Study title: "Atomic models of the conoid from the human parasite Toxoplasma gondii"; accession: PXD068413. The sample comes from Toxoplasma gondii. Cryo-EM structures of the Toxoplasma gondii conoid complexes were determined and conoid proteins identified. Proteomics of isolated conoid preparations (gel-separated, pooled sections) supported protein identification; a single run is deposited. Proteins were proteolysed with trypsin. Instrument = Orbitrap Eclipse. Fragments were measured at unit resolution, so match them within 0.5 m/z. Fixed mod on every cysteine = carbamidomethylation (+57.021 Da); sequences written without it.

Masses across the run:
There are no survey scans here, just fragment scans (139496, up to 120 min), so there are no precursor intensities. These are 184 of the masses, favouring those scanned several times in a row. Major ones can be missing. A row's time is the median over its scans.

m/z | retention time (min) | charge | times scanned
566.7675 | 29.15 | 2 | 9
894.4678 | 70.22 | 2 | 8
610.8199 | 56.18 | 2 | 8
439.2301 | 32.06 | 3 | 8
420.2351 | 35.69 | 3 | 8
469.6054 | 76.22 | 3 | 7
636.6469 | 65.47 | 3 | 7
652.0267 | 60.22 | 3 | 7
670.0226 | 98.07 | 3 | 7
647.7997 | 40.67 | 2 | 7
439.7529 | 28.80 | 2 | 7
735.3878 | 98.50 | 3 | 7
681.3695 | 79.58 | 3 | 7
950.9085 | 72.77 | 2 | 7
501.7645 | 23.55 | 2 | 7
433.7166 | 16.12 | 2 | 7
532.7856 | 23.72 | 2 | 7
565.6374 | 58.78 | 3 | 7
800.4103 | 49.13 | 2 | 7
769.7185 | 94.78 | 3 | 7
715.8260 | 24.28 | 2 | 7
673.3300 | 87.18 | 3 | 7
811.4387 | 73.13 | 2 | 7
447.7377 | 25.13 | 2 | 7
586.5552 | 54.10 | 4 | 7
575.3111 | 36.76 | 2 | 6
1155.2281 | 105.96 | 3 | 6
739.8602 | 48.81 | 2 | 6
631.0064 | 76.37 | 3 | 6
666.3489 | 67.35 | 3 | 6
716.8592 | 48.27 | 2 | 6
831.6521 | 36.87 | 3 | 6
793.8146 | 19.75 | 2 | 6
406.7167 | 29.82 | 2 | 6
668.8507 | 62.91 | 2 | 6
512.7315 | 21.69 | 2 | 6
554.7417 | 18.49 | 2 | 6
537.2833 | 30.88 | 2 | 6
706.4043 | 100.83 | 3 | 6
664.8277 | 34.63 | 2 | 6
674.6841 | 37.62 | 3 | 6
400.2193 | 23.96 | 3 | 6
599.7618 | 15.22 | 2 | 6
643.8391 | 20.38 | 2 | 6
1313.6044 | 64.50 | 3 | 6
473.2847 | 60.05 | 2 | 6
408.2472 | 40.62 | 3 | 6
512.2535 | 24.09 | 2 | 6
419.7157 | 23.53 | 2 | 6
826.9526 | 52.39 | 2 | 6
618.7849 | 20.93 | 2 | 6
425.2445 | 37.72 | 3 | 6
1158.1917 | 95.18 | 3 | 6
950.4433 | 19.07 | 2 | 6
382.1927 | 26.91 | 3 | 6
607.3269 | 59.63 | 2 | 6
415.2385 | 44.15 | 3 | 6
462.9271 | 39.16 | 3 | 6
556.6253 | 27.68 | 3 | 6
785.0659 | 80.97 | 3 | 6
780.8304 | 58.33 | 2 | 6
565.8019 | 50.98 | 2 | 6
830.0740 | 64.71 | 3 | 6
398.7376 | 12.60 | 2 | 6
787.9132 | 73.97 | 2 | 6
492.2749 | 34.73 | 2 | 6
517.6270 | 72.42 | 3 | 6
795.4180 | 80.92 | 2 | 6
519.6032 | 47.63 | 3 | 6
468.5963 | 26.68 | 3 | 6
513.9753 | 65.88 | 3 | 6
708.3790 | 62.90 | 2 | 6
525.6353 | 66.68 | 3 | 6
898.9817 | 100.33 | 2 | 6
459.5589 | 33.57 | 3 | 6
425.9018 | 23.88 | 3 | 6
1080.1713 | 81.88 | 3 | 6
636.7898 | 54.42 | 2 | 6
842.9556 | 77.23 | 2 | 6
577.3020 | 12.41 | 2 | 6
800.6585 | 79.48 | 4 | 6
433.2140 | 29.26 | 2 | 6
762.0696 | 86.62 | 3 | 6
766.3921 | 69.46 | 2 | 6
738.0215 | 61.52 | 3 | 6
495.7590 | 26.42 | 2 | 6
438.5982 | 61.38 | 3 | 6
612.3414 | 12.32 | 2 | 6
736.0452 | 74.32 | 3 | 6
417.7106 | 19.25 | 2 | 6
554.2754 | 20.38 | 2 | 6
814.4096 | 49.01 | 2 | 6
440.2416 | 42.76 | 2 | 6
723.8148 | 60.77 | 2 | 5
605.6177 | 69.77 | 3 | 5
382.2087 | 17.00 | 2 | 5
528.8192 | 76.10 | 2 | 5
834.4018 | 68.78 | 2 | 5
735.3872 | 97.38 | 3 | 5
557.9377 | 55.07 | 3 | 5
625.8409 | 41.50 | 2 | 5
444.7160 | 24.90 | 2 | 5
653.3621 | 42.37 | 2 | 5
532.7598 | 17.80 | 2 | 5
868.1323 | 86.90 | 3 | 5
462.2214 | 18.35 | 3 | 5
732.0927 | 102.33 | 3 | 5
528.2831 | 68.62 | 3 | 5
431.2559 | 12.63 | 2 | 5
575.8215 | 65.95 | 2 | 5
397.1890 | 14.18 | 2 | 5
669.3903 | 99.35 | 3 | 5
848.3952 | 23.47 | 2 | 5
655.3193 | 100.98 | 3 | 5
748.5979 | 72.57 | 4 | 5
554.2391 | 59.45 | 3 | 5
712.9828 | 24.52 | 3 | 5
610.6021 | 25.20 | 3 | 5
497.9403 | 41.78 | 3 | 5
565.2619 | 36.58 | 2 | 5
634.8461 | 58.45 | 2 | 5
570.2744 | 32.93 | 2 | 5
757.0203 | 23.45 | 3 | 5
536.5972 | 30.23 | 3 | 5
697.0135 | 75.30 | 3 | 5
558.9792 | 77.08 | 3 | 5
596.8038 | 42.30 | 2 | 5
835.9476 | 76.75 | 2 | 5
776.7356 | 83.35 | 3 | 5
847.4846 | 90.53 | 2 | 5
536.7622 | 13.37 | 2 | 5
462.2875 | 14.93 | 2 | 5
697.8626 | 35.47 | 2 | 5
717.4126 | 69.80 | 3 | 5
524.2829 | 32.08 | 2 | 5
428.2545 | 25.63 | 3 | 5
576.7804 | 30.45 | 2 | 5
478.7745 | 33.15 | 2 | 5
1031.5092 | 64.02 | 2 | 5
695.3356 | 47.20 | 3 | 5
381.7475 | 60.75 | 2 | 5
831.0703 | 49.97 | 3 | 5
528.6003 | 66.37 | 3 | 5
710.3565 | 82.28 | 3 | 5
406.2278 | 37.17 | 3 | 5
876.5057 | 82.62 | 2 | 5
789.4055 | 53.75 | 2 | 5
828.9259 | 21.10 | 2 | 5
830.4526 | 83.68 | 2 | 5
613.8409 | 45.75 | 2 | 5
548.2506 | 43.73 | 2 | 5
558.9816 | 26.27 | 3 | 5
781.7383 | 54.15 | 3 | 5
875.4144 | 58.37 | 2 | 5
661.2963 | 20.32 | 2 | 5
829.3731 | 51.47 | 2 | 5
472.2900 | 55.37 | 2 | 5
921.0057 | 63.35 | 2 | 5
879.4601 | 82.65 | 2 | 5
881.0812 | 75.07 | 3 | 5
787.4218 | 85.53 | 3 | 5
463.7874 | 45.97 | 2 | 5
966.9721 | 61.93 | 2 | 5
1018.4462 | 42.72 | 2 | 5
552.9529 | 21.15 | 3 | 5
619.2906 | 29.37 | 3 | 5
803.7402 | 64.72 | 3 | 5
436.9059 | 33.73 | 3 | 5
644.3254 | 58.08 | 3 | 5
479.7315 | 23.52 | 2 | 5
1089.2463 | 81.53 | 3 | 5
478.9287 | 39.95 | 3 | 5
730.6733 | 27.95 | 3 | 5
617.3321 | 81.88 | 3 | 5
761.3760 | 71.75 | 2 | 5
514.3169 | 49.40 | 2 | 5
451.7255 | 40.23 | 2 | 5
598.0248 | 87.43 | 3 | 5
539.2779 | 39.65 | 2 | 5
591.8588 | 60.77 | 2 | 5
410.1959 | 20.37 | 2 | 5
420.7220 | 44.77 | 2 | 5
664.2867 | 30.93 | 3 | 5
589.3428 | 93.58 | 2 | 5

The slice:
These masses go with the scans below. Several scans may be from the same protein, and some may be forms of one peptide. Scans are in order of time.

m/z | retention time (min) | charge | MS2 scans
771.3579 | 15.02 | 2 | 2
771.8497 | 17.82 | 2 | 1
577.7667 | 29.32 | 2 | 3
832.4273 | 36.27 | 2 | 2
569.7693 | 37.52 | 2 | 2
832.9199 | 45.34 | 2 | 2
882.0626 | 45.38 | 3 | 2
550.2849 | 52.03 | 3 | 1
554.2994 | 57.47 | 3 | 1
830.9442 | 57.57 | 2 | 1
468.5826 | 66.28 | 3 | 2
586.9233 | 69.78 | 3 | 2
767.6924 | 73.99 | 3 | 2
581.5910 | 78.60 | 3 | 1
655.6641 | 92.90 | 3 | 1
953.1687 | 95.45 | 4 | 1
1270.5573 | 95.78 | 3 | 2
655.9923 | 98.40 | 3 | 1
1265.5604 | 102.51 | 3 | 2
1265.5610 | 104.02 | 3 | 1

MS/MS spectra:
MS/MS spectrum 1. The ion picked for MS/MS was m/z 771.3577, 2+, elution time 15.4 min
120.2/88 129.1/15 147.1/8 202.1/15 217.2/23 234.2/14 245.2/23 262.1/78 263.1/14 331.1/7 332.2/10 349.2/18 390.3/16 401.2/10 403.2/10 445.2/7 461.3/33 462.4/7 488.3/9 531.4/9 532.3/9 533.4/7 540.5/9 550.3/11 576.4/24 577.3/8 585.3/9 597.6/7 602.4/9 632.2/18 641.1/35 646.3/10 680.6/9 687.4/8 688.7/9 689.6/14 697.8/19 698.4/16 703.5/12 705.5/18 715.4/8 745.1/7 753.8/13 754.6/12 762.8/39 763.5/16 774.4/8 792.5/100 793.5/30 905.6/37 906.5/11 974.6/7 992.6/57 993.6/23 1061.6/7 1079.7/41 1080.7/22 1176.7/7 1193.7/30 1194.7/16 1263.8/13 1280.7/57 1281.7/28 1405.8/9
Potential peptides:
#1 FNSNSSISEDAKDK, probability 0.99
Ion assignments: 147.1 is y1, 234.2 is a2, 245.2 is b2-NH3, 262.1 is b2 or y2, 331.1 is b3-H2O, 332.2 is b3-NH3, 349.2 is b3, 390.3 is y3, 445.2 is b4-H2O, 461.3 is y4, 462.4 is y4 M+1, 531.4 is y10-H2O^2+, 532.3 is b5-H2O, 540.5 is y10^2+, 550.3 is b5, 576.4 is y5, 577.3 is y5 M+1, 597.6 is y11^2+, 641.1 is y12^2+ or b12^2+, 687.4 is y6-H2O, 705.5 is y6, 762.8 is p-H2O^2+, 774.4 is y7-H2O, 792.5 is y7, 793.5 is y7 M+1, 905.6 is y8, 906.5 is y8 M+1, 974.6 is y9-H2O, 992.6 is y9, 993.6 is y9 M+1, 1061.6 is y10-H2O, 1079.7 is y10, 1080.7 is y10 M+1, 1176.7 is y11-NH3, 1193.7 is y11, 1194.7 is y11 M+1, 1263.8 is y12-NH3 or b12-NH3, 1280.7 is y12, 1281.7 is y12 M+1

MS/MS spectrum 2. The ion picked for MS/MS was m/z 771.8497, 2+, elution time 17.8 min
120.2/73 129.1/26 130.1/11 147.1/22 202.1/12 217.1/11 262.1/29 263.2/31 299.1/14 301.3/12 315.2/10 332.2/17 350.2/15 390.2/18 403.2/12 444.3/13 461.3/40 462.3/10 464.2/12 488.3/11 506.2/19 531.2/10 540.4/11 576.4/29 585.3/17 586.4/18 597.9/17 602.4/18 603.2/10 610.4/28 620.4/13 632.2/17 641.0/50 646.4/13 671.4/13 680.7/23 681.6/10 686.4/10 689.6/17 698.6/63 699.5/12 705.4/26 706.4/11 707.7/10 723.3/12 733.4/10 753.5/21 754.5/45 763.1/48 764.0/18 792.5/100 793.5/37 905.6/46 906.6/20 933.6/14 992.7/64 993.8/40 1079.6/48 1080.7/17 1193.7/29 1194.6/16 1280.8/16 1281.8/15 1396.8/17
Against scan 1, the neutral mass is about 0.98 Da heavier. The peaks in common include that scan's y6, y7, y8, y9, y10, y10^2+, y11 and y12.
Potential peptides:
#1 FN(deam)SNSSISEDAKDK, probability 0.95
Ion assignments: 129.1 is y1-H2O, 147.1 is y1, 262.1 is y2, 263.2 is b2, 332.2 is b3-H2O, 350.2 is b3, 390.2 is y3, 444.3 is y4-NH3 or y8-H2O^2+, 461.3 is y4, 462.3 is y4 M+1, 464.2 is b4, 540.4 is y10^2+, 576.4 is y5, 610.4 is a6, 641.0 is y12^2+, 698.6 is y13^2+, 705.4 is y6, 706.4 is y6 M+1, 733.4 is b7-H2O, 763.1 is p-H2O^2+, 792.5 is y7, 793.5 is y7 M+1, 905.6 is y8, 906.6 is y8 M+1, 992.7 is y9, 993.8 is y9 M+1, 1079.6 is y10, 1080.7 is y10 M+1, 1193.7 is y11, 1194.6 is y11 M+1, 1280.8 is y12, 1281.8 is y12 M+1, 1396.8 is b13

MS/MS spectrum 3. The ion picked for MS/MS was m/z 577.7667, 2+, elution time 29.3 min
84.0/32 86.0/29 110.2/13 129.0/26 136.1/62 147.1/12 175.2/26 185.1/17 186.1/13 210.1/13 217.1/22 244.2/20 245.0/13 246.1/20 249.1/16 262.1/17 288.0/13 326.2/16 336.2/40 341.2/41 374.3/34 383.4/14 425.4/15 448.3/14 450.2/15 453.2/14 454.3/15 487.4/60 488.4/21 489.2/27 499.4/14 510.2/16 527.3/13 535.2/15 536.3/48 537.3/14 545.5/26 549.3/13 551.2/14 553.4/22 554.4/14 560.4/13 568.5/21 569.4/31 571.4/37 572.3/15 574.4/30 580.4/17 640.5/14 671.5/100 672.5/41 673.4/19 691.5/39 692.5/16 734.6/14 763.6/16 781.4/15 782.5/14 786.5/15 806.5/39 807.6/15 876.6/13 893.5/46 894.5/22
Potential peptides:
#1 M(ox)NSDGFLQAR, probability 0.99
Ion assignments: 86.0 is immonium L/I, 175.2 is y1, 244.2 is b2-H2O, 246.1 is y2, 262.1 is b2, 374.3 is y3, 487.4 is y4, 488.4 is y4 M+1, 691.5 is y6, 692.5 is y6 M+1, 781.4 is b7, 806.5 is y7, 807.6 is y7 M+1, 893.5 is y8, 894.5 is y8 M+1

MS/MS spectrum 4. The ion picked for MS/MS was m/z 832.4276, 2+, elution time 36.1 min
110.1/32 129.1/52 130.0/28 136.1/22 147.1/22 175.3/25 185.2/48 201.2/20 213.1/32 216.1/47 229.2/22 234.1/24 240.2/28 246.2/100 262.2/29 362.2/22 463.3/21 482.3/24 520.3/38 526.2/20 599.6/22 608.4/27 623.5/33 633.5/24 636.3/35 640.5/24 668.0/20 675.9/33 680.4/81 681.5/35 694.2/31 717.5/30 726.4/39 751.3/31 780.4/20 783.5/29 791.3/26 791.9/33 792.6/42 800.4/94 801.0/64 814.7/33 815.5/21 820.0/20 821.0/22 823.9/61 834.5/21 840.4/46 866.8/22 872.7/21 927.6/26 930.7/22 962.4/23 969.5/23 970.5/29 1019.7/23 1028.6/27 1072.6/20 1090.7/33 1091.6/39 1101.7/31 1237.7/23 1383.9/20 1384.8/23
Potential peptides:
#1 VLTANHTFM(ox)LGTQSK, probability 0.99
Ion assignments: 110.1 is immonium H, 129.1 is y1-H2O, 147.1 is y1, 185.2 is a2, 213.1 is b2, 234.1 is y2, 362.2 is y3, 463.3 is y4, 482.3 is b5-NH3, 520.3 is y5, 608.4 is a6, 633.5 is y6, 636.3 is b6, 640.5 is y11^2+, 675.9 is y12^2+, 717.5 is y13-H2O^2+, 726.4 is y13^2+, 780.4 is y7, 927.6 is y8, 1028.6 is y9

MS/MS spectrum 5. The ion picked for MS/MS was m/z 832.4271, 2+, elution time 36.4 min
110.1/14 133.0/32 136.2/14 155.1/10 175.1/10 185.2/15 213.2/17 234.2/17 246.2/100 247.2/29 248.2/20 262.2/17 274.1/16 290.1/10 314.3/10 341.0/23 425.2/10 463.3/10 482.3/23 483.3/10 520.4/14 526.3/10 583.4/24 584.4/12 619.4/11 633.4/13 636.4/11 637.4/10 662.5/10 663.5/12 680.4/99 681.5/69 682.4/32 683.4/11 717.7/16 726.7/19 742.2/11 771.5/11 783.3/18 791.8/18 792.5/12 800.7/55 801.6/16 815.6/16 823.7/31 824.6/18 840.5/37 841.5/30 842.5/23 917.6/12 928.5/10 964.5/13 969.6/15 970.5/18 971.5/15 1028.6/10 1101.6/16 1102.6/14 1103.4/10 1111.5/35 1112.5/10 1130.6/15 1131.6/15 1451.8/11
The same precursor as scan 4 and at about the same time. Recurring here: that scan's b2, b6, y2, y4, y5, y6, y9 and y13^2+.
Potential peptides:
#1 VLTANHTFM(ox)LGTQSK, probability 0.99
Ion assignments: 110.1 is immonium H, 185.2 is a2, 213.2 is b2, 234.2 is y2, 314.3 is b3, 463.3 is y4, 482.3 is b5-NH3, 520.4 is y5, 583.4 is y10^2+, 619.4 is b6-NH3, 633.4 is y6, 636.4 is b6, 726.7 is y13^2+, 823.7 is p-H2O^2+, 1028.6 is y9, 1451.8 is y13

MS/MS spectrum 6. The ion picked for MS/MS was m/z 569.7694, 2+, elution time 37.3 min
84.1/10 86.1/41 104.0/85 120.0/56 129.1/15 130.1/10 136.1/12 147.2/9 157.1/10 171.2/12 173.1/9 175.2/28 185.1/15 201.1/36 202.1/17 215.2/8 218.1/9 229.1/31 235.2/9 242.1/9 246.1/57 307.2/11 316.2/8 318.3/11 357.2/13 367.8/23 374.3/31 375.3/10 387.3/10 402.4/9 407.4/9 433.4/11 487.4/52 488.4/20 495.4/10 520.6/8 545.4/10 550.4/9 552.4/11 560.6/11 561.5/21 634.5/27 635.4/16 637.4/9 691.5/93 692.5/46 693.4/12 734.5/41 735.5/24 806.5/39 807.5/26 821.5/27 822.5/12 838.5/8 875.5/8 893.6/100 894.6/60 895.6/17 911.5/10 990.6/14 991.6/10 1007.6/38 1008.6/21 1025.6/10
Against scan 3, this peptide measures about 15.99 Da lighter. Shared peaks include that scan's y1, y3, y4, y6, y7 and y8. Moved by the same mass: scan 3's b2 to 246.1.
Potential peptides:
#1 MNSDGFLQAR, probability 0.99
Ion assignments: 86.1 is immonium L/I, 120.0 is immonium F, 157.1 is y1-H2O, 175.2 is y1, 218.1 is a2, 229.1 is b2-NH3, 246.1 is b2, 316.2 is b3-NH3, 357.2 is y3-NH3, 374.3 is y3, 375.3 is y3 M+1, 487.4 is y4, 488.4 is y4 M+1, 634.5 is y5, 691.5 is y6, 692.5 is y6 M+1, 806.5 is y7, 807.5 is y7 M+1, 875.5 is y8-H2O or b8-H2O, 893.6 is y8, 894.6 is y8 M+1, 990.6 is y9-NH3, 991.6 is y9-NH3 M+1, 1007.6 is y9, 1008.6 is y9 M+1

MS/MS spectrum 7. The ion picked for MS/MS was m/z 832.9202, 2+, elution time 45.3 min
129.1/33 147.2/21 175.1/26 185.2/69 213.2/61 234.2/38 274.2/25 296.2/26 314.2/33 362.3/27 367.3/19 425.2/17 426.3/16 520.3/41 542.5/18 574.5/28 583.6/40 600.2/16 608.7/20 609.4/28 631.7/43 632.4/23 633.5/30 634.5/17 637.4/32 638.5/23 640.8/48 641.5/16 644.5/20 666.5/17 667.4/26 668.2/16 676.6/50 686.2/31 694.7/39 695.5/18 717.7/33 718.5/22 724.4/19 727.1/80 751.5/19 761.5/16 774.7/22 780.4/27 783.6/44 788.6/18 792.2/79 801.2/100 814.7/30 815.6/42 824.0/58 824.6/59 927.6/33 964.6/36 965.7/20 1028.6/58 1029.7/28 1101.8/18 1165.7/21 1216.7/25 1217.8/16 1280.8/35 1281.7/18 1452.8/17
Compared with scan 4, the neutral mass is about 0.99 Da heavier. Recurring here: that scan's y2, y3, y5, y6, y7, y8, y9 and y11^2+.
Potential peptides:
#1 VLTAN(deam)HTFM(ox)LGTQSK, probability 0.98
Ion assignments: 129.1 is y1-H2O, 147.2 is y1, 185.2 is a2, 213.2 is b2, 234.2 is y2, 296.2 is b3-H2O, 314.2 is b3, 362.3 is y3, 367.3 is b4-H2O, 520.3 is y5, 574.5 is y10-H2O^2+, 583.6 is y10^2+, 609.4 is a6, 633.5 is y6, 637.4 is b6, 640.8 is y11^2+, 667.4 is y12-H2O^2+, 676.6 is y12^2+, 727.1 is y13^2+, 774.7 is y14-H2O^2+, 780.4 is y7, 783.6 is y14^2+, 824.0 is p-H2O^2+, 927.6 is y8, 1028.6 is y9, 1029.7 is y9 M+1, 1165.7 is y10, 1280.8 is y11, 1281.7 is y11 M+1, 1452.8 is y13

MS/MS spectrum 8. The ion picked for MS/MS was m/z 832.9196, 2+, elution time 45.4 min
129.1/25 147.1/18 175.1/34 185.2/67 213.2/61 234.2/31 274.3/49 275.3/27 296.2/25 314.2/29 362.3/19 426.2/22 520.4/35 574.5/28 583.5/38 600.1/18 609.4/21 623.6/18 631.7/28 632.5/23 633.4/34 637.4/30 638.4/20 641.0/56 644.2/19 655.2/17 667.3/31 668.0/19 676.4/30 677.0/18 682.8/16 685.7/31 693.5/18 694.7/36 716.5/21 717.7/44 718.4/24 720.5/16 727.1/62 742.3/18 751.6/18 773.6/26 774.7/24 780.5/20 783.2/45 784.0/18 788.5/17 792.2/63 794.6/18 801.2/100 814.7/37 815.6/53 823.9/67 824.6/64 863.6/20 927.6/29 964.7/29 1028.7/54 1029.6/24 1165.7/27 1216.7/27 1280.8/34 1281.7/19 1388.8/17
The same precursor as scan 7 and at about the same time. The peaks in common include that scan's y8, y9, y10, y10^2+, y11, y11^2+, y12^2+ and y13^2+.
Potential peptides:
#1 VLTAN(deam)HTFM(ox)LGTQSK, probability 0.99
Ion assignments: 129.1 is y1-H2O, 147.1 is y1, 185.2 is a2, 213.2 is b2, 234.2 is y2, 296.2 is b3-H2O, 314.2 is b3, 362.3 is y3, 520.4 is y5, 574.5 is y10-H2O^2+, 583.5 is y10^2+, 609.4 is a6, 633.4 is y6, 637.4 is b6, 641.0 is y11^2+, 676.4 is y12^2+, 716.5 is b13^2+, 720.5 is b7-H2O, 727.1 is y13^2+, 780.5 is y7, 823.9 is p-H2O^2+, 927.6 is y8, 1028.7 is y9, 1029.6 is y9 M+1, 1165.7 is y10, 1280.8 is y11, 1281.7 is y11 M+1

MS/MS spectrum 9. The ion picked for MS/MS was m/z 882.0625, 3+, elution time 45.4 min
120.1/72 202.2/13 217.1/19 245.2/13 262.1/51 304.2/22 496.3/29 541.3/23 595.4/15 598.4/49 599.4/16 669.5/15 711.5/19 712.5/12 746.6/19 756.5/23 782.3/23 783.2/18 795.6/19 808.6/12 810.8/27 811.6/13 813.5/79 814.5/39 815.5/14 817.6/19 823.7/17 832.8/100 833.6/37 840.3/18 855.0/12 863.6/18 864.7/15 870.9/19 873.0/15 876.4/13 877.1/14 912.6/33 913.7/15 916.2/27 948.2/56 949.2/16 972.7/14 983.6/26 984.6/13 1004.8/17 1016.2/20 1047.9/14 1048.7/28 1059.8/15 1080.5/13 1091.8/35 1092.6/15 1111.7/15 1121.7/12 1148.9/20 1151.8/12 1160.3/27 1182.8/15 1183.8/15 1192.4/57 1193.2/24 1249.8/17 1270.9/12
Potential peptides:
#1 FNSNSSISEDAKDKSM(ox)YEVSFDK, probability 0.99
Ion assignments: 120.1 is immonium F, 245.2 is b2-NH3 or y2-NH3, 262.1 is y2 or b2, 496.3 is y4, 595.4 is y5, 782.3 is y13^2+, 840.3 is y14^2+, 876.4 is p-H2O^3+, 948.2 is y16^2+, 1004.8 is y17^2+, 1047.9 is y18^2+, 1091.8 is y19^2+, 1121.7 is y9, 1148.9 is y20^2+, 1192.4 is y21^2+ or b21^2+

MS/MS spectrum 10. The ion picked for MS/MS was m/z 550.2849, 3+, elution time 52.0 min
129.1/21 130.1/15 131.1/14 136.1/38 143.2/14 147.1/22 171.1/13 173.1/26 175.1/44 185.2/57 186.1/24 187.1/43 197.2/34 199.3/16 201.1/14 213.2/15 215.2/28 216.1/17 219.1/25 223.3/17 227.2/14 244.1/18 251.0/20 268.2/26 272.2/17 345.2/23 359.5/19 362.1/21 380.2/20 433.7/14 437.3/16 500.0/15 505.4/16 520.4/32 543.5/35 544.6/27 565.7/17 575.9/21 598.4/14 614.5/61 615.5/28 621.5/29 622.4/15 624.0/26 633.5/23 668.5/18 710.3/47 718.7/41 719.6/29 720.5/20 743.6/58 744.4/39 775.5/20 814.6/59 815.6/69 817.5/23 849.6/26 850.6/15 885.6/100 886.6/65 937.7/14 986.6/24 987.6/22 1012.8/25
Compared with scan 8, the neutral mass is about 15.99 Da lighter. The peaks in common include that scan's b2, y1, y3, y5 and y6. Moved by the same mass, divided by the ion's charge: that scan's y12^2+ to 668.5, y13^2+ to 718.7.
Potential peptides:
#1 VLTAN(deam)HTFMLGTQSK, probability 0.90
Ion assignments: 129.1 is y1-H2O, 147.1 is y1, 185.2 is a2, 213.2 is b2, 345.2 is y3-NH3, 362.1 is y3, 520.4 is y5, 633.5 is y6, 668.5 is y12^2+, 718.7 is y13^2+, 775.5 is y14^2+, 885.6 is b8, 886.6 is b8 M+1

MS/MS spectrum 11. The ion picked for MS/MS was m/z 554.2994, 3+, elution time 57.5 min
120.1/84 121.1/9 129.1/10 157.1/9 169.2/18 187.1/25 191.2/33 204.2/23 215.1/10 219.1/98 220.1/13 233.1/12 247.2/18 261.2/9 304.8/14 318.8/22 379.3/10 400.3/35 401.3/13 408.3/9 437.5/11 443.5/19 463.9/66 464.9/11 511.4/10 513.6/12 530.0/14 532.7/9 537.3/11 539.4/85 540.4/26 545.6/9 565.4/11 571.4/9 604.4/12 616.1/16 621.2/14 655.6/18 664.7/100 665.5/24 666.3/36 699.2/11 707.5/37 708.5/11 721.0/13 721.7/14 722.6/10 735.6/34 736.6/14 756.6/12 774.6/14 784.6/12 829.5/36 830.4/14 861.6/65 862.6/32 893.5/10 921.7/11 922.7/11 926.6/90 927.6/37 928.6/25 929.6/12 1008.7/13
Potential peptides:
#1 TRAPIPVPYEQFSR, probability 0.99
Ion assignments: 120.1 is immonium F, 318.8 is b6^2+, 463.9 is y7^2+, 511.4 is a5, 513.6 is y8^2+, 537.3 is y4, 539.4 is b5, 540.4 is b5 M+1, 666.3 is y5, 735.6 is b7, 736.6 is b7 M+1, 829.5 is y6, 830.4 is y6 M+1, 926.6 is y7, 927.6 is y7 M+1

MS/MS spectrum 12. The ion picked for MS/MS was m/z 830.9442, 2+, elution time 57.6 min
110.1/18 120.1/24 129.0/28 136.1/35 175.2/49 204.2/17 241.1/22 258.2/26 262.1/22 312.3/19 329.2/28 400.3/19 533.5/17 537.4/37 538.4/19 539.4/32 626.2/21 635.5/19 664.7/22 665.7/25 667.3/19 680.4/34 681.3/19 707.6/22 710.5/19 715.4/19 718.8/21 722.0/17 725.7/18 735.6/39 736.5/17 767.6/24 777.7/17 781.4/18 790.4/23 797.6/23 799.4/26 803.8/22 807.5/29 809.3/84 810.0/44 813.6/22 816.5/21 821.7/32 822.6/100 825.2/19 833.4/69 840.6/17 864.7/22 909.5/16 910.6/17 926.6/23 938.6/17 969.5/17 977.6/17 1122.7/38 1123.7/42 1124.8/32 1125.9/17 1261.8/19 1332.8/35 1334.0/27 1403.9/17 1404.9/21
The same neutral mass as scan 11, at another charge and at about the same time. Shared peaks include scan 11's b5, b7, y4 and y7.
Potential peptides:
#1 TRAPIPVPYEQFSR, probability 0.99
Ion assignments: 120.1 is immonium F, 136.1 is immonium Y, 175.2 is y1, 241.1 is b2-NH3, 258.2 is b2, 312.3 is b3-NH3, 329.2 is b3, 537.4 is y4, 539.4 is b5, 707.6 is a7, 735.6 is b7, 736.5 is b7 M+1, 821.7 is p-H2O^2+, 909.5 is y7-NH3, 926.6 is y7, 977.6 is b9-H2O, 1122.7 is y9, 1332.8 is y11, 1334.0 is y11 M+1, 1403.9 is y12

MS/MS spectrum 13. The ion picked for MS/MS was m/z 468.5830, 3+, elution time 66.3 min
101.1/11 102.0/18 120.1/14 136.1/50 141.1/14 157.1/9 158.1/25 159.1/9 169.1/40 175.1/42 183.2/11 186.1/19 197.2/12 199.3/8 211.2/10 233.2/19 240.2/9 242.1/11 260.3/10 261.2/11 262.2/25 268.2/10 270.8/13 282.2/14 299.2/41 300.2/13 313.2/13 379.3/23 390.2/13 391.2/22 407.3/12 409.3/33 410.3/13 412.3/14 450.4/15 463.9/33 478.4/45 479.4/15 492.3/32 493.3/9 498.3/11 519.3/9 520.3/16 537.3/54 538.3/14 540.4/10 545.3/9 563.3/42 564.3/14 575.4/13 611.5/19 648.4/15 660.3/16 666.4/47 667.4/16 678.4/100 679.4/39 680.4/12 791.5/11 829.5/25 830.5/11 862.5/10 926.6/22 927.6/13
Relative to scan 12, the neutral mass is about 257.15 Da lighter. Shared peaks include that scan's y1, y4 and y7. Moved by the same mass: that scan's b5 to 282.2 (b3 here), b7 to 478.4 (b5 here).
Potential peptides:
#1 APIPVPYEQFSR, probability 0.99
Ion assignments: 120.1 is immonium F, 136.1 is immonium Y, 141.1 is a2, 157.1 is y1-H2O, 158.1 is y1-NH3, 169.1 is b2, 175.1 is y1, 262.2 is y2, 282.2 is b3, 379.3 is b4, 391.2 is y3-H2O, 409.3 is y3, 450.4 is a5, 463.9 is y7^2+, 478.4 is b5, 479.4 is b5 M+1, 498.3 is b9^2+, 519.3 is y4-H2O, 520.3 is y4-NH3, 537.3 is y4, 538.3 is y4 M+1, 575.4 is b6, 648.4 is y5-H2O, 666.4 is y5, 667.4 is y5 M+1, 829.5 is y6, 830.5 is y6 M+1, 926.6 is y7, 927.6 is y7 M+1

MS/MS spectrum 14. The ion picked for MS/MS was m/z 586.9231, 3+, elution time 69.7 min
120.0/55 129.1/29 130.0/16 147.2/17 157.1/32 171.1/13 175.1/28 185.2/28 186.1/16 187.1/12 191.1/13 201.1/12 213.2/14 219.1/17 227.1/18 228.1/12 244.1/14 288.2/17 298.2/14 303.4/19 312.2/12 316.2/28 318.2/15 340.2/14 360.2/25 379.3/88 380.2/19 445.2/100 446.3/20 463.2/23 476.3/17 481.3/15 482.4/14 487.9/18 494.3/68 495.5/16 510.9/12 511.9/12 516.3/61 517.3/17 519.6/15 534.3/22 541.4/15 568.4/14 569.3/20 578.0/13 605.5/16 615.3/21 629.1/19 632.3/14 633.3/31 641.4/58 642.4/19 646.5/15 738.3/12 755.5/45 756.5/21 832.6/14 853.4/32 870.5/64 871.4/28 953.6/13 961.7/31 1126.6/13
Potential peptides:
#1 EWM(ox)AVAGQDNFDGFR, probability 0.99
Ion assignments: 120.0 is immonium F, 157.1 is y1-H2O, 175.1 is y1, 288.2 is a2, 298.2 is b2-H2O, 316.2 is b2, 379.3 is y3, 380.2 is y3 M+1, 445.2 is b8^2+ or b3-H2O, 463.2 is b3, 476.3 is y4-H2O, 494.3 is y4, 495.5 is y4 M+1, 516.3 is b4-H2O, 517.3 is b4-H2O M+1, 534.3 is b4, 615.3 is b5-H2O, 633.3 is b5 or b11^2+, 641.4 is y5, 642.4 is y5 M+1, 755.5 is y6, 756.5 is y6 M+1, 853.4 is y7-NH3, 870.5 is y7, 1126.6 is y10

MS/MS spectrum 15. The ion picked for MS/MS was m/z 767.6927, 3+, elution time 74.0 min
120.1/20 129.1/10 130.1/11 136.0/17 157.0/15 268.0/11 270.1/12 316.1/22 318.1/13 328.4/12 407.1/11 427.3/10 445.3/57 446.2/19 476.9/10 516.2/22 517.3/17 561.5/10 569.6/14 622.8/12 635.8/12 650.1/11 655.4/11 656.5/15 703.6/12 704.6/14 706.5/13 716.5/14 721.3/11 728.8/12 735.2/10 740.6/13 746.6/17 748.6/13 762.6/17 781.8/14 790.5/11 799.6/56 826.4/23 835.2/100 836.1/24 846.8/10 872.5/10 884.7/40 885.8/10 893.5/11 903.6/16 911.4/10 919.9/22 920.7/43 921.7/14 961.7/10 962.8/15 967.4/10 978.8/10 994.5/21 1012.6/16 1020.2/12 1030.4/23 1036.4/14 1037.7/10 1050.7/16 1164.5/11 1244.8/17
Potential peptides:
#1 EWM(ox)AVAGQDNFDGFRLEATK, probability 0.90
Ion assignments: 120.1 is immonium F, 129.1 is y1-H2O, 130.1 is y1-NH3, 316.1 is b2, 445.3 is b8^2+ or b3-H2O, 516.2 is b4-H2O, 561.5 is y5, 799.6 is y14^2+, 835.2 is y15^2+, 884.7 is y16^2+, 903.6 is y8-H2O, 919.9 is y17^2+, 1036.4 is y9

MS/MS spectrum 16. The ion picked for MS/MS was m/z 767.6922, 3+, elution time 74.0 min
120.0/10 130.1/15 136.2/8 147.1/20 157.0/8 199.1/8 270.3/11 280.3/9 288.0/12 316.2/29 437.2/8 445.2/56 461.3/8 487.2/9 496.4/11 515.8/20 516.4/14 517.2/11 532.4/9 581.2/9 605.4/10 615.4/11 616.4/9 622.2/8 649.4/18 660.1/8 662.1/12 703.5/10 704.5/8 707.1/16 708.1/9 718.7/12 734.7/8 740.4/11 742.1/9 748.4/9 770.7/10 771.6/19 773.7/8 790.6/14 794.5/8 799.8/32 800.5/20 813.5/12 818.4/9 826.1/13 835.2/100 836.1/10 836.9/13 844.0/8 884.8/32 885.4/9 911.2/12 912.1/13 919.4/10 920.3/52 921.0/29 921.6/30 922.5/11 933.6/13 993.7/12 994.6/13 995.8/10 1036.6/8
Same precursor as scan 15 and at about the same time. Shared peaks include that scan's b2, y9, y14^2+, y15^2+, y16^2+ and y17^2+.
Potential peptides:
#1 EWM(ox)AVAGQDNFDGFRLEATK, probability 0.99
Ion assignments: 120.0 is immonium F, 130.1 is y1-NH3, 147.1 is y1, 316.2 is b2, 445.2 is b3-H2O or b8^2+, 461.3 is y8^2+, 605.4 is a5, 615.4 is b5-H2O, 649.4 is y11^2+, 707.1 is y12^2+, 799.8 is y14^2+, 835.2 is y15^2+, 884.8 is y16^2+, 920.3 is y17^2+, 921.6 is y8, 922.5 is y8 M+1, 993.7 is y18^2+, 1036.6 is y9

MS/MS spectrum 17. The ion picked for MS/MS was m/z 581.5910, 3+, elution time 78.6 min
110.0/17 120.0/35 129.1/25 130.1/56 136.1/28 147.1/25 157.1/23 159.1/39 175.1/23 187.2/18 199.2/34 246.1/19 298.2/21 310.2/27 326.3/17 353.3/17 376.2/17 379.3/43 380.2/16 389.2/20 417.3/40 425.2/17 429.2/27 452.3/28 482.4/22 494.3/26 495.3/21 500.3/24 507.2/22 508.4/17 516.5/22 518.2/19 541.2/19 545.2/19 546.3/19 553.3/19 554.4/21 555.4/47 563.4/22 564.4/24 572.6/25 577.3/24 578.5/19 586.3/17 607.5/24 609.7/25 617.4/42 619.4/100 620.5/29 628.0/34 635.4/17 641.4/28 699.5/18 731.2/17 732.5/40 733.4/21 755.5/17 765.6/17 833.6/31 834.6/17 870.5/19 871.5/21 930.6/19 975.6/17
Relative to scan 14, this peptide measures about 16.00 Da lighter. The peaks in common include scan 14's y1, y3, y4, y5, y6 and y7. Moved by the same mass: scan 14's b4 to 518.2.
Potential peptides:
#1 EWMAVAGQDNFDGFR, probability 0.99
Ion assignments: 120.0 is immonium F, 159.1 is immonium W, 175.1 is y1, 298.2 is b2-H2O, 379.3 is y3, 494.3 is y4, 518.2 is b4, 617.4 is b5, 641.4 is y5, 755.5 is y6, 870.5 is y7

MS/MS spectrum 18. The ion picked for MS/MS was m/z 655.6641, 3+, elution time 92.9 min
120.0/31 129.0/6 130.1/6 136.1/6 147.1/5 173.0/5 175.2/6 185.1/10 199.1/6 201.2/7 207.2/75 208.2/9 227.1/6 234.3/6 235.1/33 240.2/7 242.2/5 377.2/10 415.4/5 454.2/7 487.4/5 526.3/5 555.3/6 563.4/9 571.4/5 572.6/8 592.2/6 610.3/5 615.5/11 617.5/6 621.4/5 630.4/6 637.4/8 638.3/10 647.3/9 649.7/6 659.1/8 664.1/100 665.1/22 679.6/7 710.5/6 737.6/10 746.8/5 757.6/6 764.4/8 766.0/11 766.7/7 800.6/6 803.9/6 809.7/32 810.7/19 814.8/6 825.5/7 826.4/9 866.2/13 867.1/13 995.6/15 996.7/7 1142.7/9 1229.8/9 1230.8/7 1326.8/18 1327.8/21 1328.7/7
Potential peptides:
#1 SFLSGFPSFGLFDKNSSK, probability 0.99
Ion assignments: 120.0 is immonium F, 130.1 is y1-NH3, 147.1 is y1, 207.2 is a2, 234.3 is y2, 235.1 is b2, 563.4 is y5, 615.5 is y11^2+, 621.4 is b6-H2O, 664.1 is y12^2+, 737.6 is y13^2+, 766.0 is y14^2+ or b14^2+, 800.6 is y15-H2O^2+, 809.7 is y15^2+, 825.5 is y7, 866.2 is y16^2+, 995.6 is y9, 996.7 is y9 M+1, 1142.7 is y10, 1229.8 is y11, 1230.8 is y11 M+1, 1326.8 is y12

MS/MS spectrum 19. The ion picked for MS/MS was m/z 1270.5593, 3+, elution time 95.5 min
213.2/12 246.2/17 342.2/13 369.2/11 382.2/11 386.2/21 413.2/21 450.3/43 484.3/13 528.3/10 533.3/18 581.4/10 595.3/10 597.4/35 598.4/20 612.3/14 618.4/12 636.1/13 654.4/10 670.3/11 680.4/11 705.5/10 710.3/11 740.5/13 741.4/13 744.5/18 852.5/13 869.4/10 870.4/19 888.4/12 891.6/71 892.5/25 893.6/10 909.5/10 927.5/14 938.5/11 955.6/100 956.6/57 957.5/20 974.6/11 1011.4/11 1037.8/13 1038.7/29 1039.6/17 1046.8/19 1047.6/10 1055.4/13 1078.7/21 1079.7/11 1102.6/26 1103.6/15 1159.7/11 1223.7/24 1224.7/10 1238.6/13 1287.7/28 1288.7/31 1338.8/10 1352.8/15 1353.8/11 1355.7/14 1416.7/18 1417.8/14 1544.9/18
Potential peptides:
#1 EGGCSYSFGPTLVIGEPDEAAQQEGQM(ox)PNFFGM(ox)AR, probability 0.90
Ion assignments: 246.2 is y2 or b5^2+, 386.2 is b4-H2O, 450.3 is y4, 597.4 is y5, 654.4 is b6, 741.4 is b7, 744.5 is y6, 870.4 is b8-H2O, 888.4 is b8, 927.5 is b9-H2O, 938.5 is y8-NH3, 955.6 is y8, 956.6 is y8 M+1, 1078.7 is y19^2+, 1102.6 is y9, 1103.6 is y9 M+1, 1238.6 is b12-H2O, 1287.7 is y11, 1355.7 is b13, 1416.7 is y12, 1417.8 is y12 M+1

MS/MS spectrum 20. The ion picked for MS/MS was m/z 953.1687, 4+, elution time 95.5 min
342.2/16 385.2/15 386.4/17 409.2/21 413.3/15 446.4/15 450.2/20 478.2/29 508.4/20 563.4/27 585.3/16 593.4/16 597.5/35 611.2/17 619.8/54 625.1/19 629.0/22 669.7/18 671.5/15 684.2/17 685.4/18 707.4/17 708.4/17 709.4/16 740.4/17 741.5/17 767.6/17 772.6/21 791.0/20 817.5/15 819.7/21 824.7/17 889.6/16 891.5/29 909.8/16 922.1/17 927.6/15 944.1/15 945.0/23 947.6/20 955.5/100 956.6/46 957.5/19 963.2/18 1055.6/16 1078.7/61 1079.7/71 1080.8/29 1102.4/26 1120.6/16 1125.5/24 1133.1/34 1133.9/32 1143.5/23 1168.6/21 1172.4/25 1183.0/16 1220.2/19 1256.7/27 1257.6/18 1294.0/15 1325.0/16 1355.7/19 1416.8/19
Same neutral mass as scan 19, at another charge and at about the same time. Shared peaks include that scan's b13, y4, y5, y8, y9, y12 and y19^2+.
Potential peptides:
#1 EGGCSYSFGPTLVIGEPDEAAQQEGQM(ox)PNFFGM(ox)AR, probability 0.90
Ion assignments: 450.2 is y4, 597.5 is y5, 955.5 is y8, 956.6 is y8 M+1, 1078.7 is y19^2+, 1102.4 is y9, 1125.5 is b11-H2O, 1143.5 is b11, 1256.7 is b12, 1257.6 is b12 M+1, 1355.7 is b13, 1416.8 is y12

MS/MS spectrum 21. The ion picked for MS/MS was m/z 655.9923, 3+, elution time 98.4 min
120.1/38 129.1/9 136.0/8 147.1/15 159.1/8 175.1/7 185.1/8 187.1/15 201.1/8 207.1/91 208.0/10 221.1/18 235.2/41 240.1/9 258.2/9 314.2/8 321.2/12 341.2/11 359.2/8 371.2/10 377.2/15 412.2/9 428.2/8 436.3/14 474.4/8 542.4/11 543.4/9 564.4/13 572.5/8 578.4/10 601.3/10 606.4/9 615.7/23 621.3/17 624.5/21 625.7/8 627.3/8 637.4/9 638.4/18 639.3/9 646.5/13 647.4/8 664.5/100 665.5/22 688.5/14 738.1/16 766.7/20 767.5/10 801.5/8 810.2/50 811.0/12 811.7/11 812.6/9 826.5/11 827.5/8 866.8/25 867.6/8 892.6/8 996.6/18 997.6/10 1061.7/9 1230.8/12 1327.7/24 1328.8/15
Compared with scan 18, the neutral mass is about 0.98 Da heavier. The peaks in common include scan 18's b2, y1 and y12^2+.
Potential peptides:
#1 SFLSGFPSFGLFDKN(deam)SSK, probability 0.99
Ion assignments: 120.1 is immonium F, 129.1 is y1-H2O, 147.1 is y1, 207.1 is a2, 235.2 is b2, 321.2 is y3, 436.3 is y4, 474.4 is b5-H2O, 564.4 is y5, 572.5 is y10^2+, 578.4 is y16^3+, 621.3 is b6-H2O, 627.3 is y17^3+, 664.5 is y12^2+, 738.1 is y13^2+, 766.7 is y14^2+, 810.2 is y15^2+, 826.5 is y7, 866.8 is y16^2+ or b16^2+, 996.6 is y9, 997.6 is y9 M+1, 1230.8 is y11, 1327.7 is y12, 1328.8 is y12 M+1

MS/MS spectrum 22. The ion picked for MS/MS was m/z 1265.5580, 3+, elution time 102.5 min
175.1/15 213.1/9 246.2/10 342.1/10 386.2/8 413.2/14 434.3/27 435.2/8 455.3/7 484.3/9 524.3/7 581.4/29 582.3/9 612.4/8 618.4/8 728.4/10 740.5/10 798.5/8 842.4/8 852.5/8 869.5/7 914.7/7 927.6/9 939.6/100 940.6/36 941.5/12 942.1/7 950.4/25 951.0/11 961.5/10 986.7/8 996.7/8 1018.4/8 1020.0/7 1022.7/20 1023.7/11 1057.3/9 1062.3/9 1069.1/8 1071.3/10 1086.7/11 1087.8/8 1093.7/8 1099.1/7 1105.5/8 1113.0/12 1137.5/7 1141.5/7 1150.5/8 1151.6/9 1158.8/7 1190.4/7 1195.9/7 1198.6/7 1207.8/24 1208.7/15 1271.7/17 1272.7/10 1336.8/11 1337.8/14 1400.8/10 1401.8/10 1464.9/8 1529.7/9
Potential peptides:
#1 EGGCSYSFGPTLVIGEPDEAAQQEGQM(ox)PNFFGMAR via the M+1 peak, probability 0.80
Ion assignments: 175.1 is y1, 246.2 is y2, 386.2 is b4-H2O, 434.3 is y4, 435.2 is y4 M+1, 581.4 is y5, 582.3 is y5 M+1, 728.4 is y6, 842.4 is y7, 939.6 is y8, 940.6 is y8 M+1, 1086.7 is y9, 1087.8 is y9 M+1, 1271.7 is y11, 1272.7 is y11 M+1, 1337.8 is b13-H2O, 1400.8 is y12, 1401.8 is y12 M+1

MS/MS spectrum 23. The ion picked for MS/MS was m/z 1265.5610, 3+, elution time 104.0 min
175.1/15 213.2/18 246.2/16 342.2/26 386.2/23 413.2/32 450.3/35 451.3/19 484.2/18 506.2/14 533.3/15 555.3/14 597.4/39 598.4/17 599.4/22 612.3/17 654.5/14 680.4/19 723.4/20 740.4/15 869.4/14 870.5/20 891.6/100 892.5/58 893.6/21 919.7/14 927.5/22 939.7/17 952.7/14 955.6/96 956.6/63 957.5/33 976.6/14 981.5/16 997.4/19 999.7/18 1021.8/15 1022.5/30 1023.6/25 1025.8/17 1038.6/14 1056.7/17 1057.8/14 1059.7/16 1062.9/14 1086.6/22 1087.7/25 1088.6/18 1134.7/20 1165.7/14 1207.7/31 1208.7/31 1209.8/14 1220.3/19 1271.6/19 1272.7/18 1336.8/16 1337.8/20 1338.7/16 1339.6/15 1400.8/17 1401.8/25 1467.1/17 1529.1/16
Potential peptides:
#1 EGGCSYSFGPTLVIGEPDEAAQQEGQMPNFFGM(ox)AR via the M+1 peak, probability 0.90
Ion assignments: 175.1 is y1, 246.2 is y2, 386.2 is b4-H2O, 450.3 is y4, 597.4 is y5, 598.4 is y5 M+1, 654.5 is b6, 723.4 is b7-H2O, 870.5 is b8-H2O, 955.6 is y8, 956.6 is y8 M+1, 1086.6 is y9, 1220.3 is y22^2+, 1271.6 is y11, 1272.7 is y11 M+1, 1400.8 is y12

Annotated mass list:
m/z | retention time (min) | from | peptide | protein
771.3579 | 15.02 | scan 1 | FNSNSSISEDAKDK | Eukaryotic porin, putative (A0A125YIH2)
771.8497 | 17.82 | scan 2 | FN(deam)SNSSISEDAKDK | Eukaryotic porin, putative (A0A125YIH2)
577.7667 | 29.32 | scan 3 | M(ox)NSDGFLQAR | Eukaryotic porin, putative (A0A125YIH2)
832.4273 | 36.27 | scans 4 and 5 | VLTANHTFM(ox)LGTQSK | Eukaryotic porin, putative (A0A125YIH2)
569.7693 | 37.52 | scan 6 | MNSDGFLQAR | Eukaryotic porin, putative (A0A125YIH2)
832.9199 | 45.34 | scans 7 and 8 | VLTAN(deam)HTFM(ox)LGTQSK | Eukaryotic porin, putative (A0A125YIH2)
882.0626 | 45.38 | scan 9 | FNSNSSISEDAKDKSM(ox)YEVSFDK | Eukaryotic porin, putative (A0A125YIH2)
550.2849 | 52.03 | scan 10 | VLTAN(deam)HTFMLGTQSK | Eukaryotic porin, putative (A0A125YIH2)
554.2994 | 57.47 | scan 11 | TRAPIPVPYEQFSR | Eukaryotic porin, putative (A0A125YIH2)
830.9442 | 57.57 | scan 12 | TRAPIPVPYEQFSR | Eukaryotic porin, putative (A0A125YIH2)
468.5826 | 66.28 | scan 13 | APIPVPYEQFSR | Eukaryotic porin, putative (A0A125YIH2)
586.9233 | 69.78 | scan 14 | EWM(ox)AVAGQDNFDGFR | Eukaryotic porin, putative (A0A125YIH2)
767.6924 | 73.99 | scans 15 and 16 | EWM(ox)AVAGQDNFDGFRLEATK | Eukaryotic porin, putative (A0A125YIH2)
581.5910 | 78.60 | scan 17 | EWMAVAGQDNFDGFR | Eukaryotic porin, putative (A0A125YIH2)
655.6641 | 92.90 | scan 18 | SFLSGFPSFGLFDKNSSK | Eukaryotic porin, putative (A0A125YIH2)
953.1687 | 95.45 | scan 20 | EGGCSYSFGPTLVIGEPDEAAQQEGQM(ox)PNFFGM(ox)AR | Eukaryotic porin, putative (A0A125YIH2)
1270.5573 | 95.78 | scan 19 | EGGCSYSFGPTLVIGEPDEAAQQEGQM(ox)PNFFGM(ox)AR | Eukaryotic porin, putative (A0A125YIH2)
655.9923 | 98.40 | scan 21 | SFLSGFPSFGLFDKN(deam)SSK | Eukaryotic porin, putative (A0A125YIH2)
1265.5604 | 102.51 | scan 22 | EGGCSYSFGPTLVIGEPDEAAQQEGQM(ox)PNFFGMAR via the M+1 peak (uncertain) | Eukaryotic porin, putative (A0A125YIH2), if the peptide is right
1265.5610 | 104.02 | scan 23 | EGGCSYSFGPTLVIGEPDEAAQQEGQMPNFFGM(ox)AR via the M+1 peak | Eukaryotic porin, putative (A0A125YIH2)

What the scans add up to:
- Scans 1, 2, 3, 4, 5, 6, 7, 8, 9, 10, 11, 12, 13, 14, 15, 16, 17, 18, 19, 20, 21 and 23: 10 peptides of Eukaryotic porin, putative (TGME49_218280, A0A125YIH2). These scans cover residues 61-78, 153-186, 191-250 and 263-285 of its 466 residues. Scan 22 may belong here too.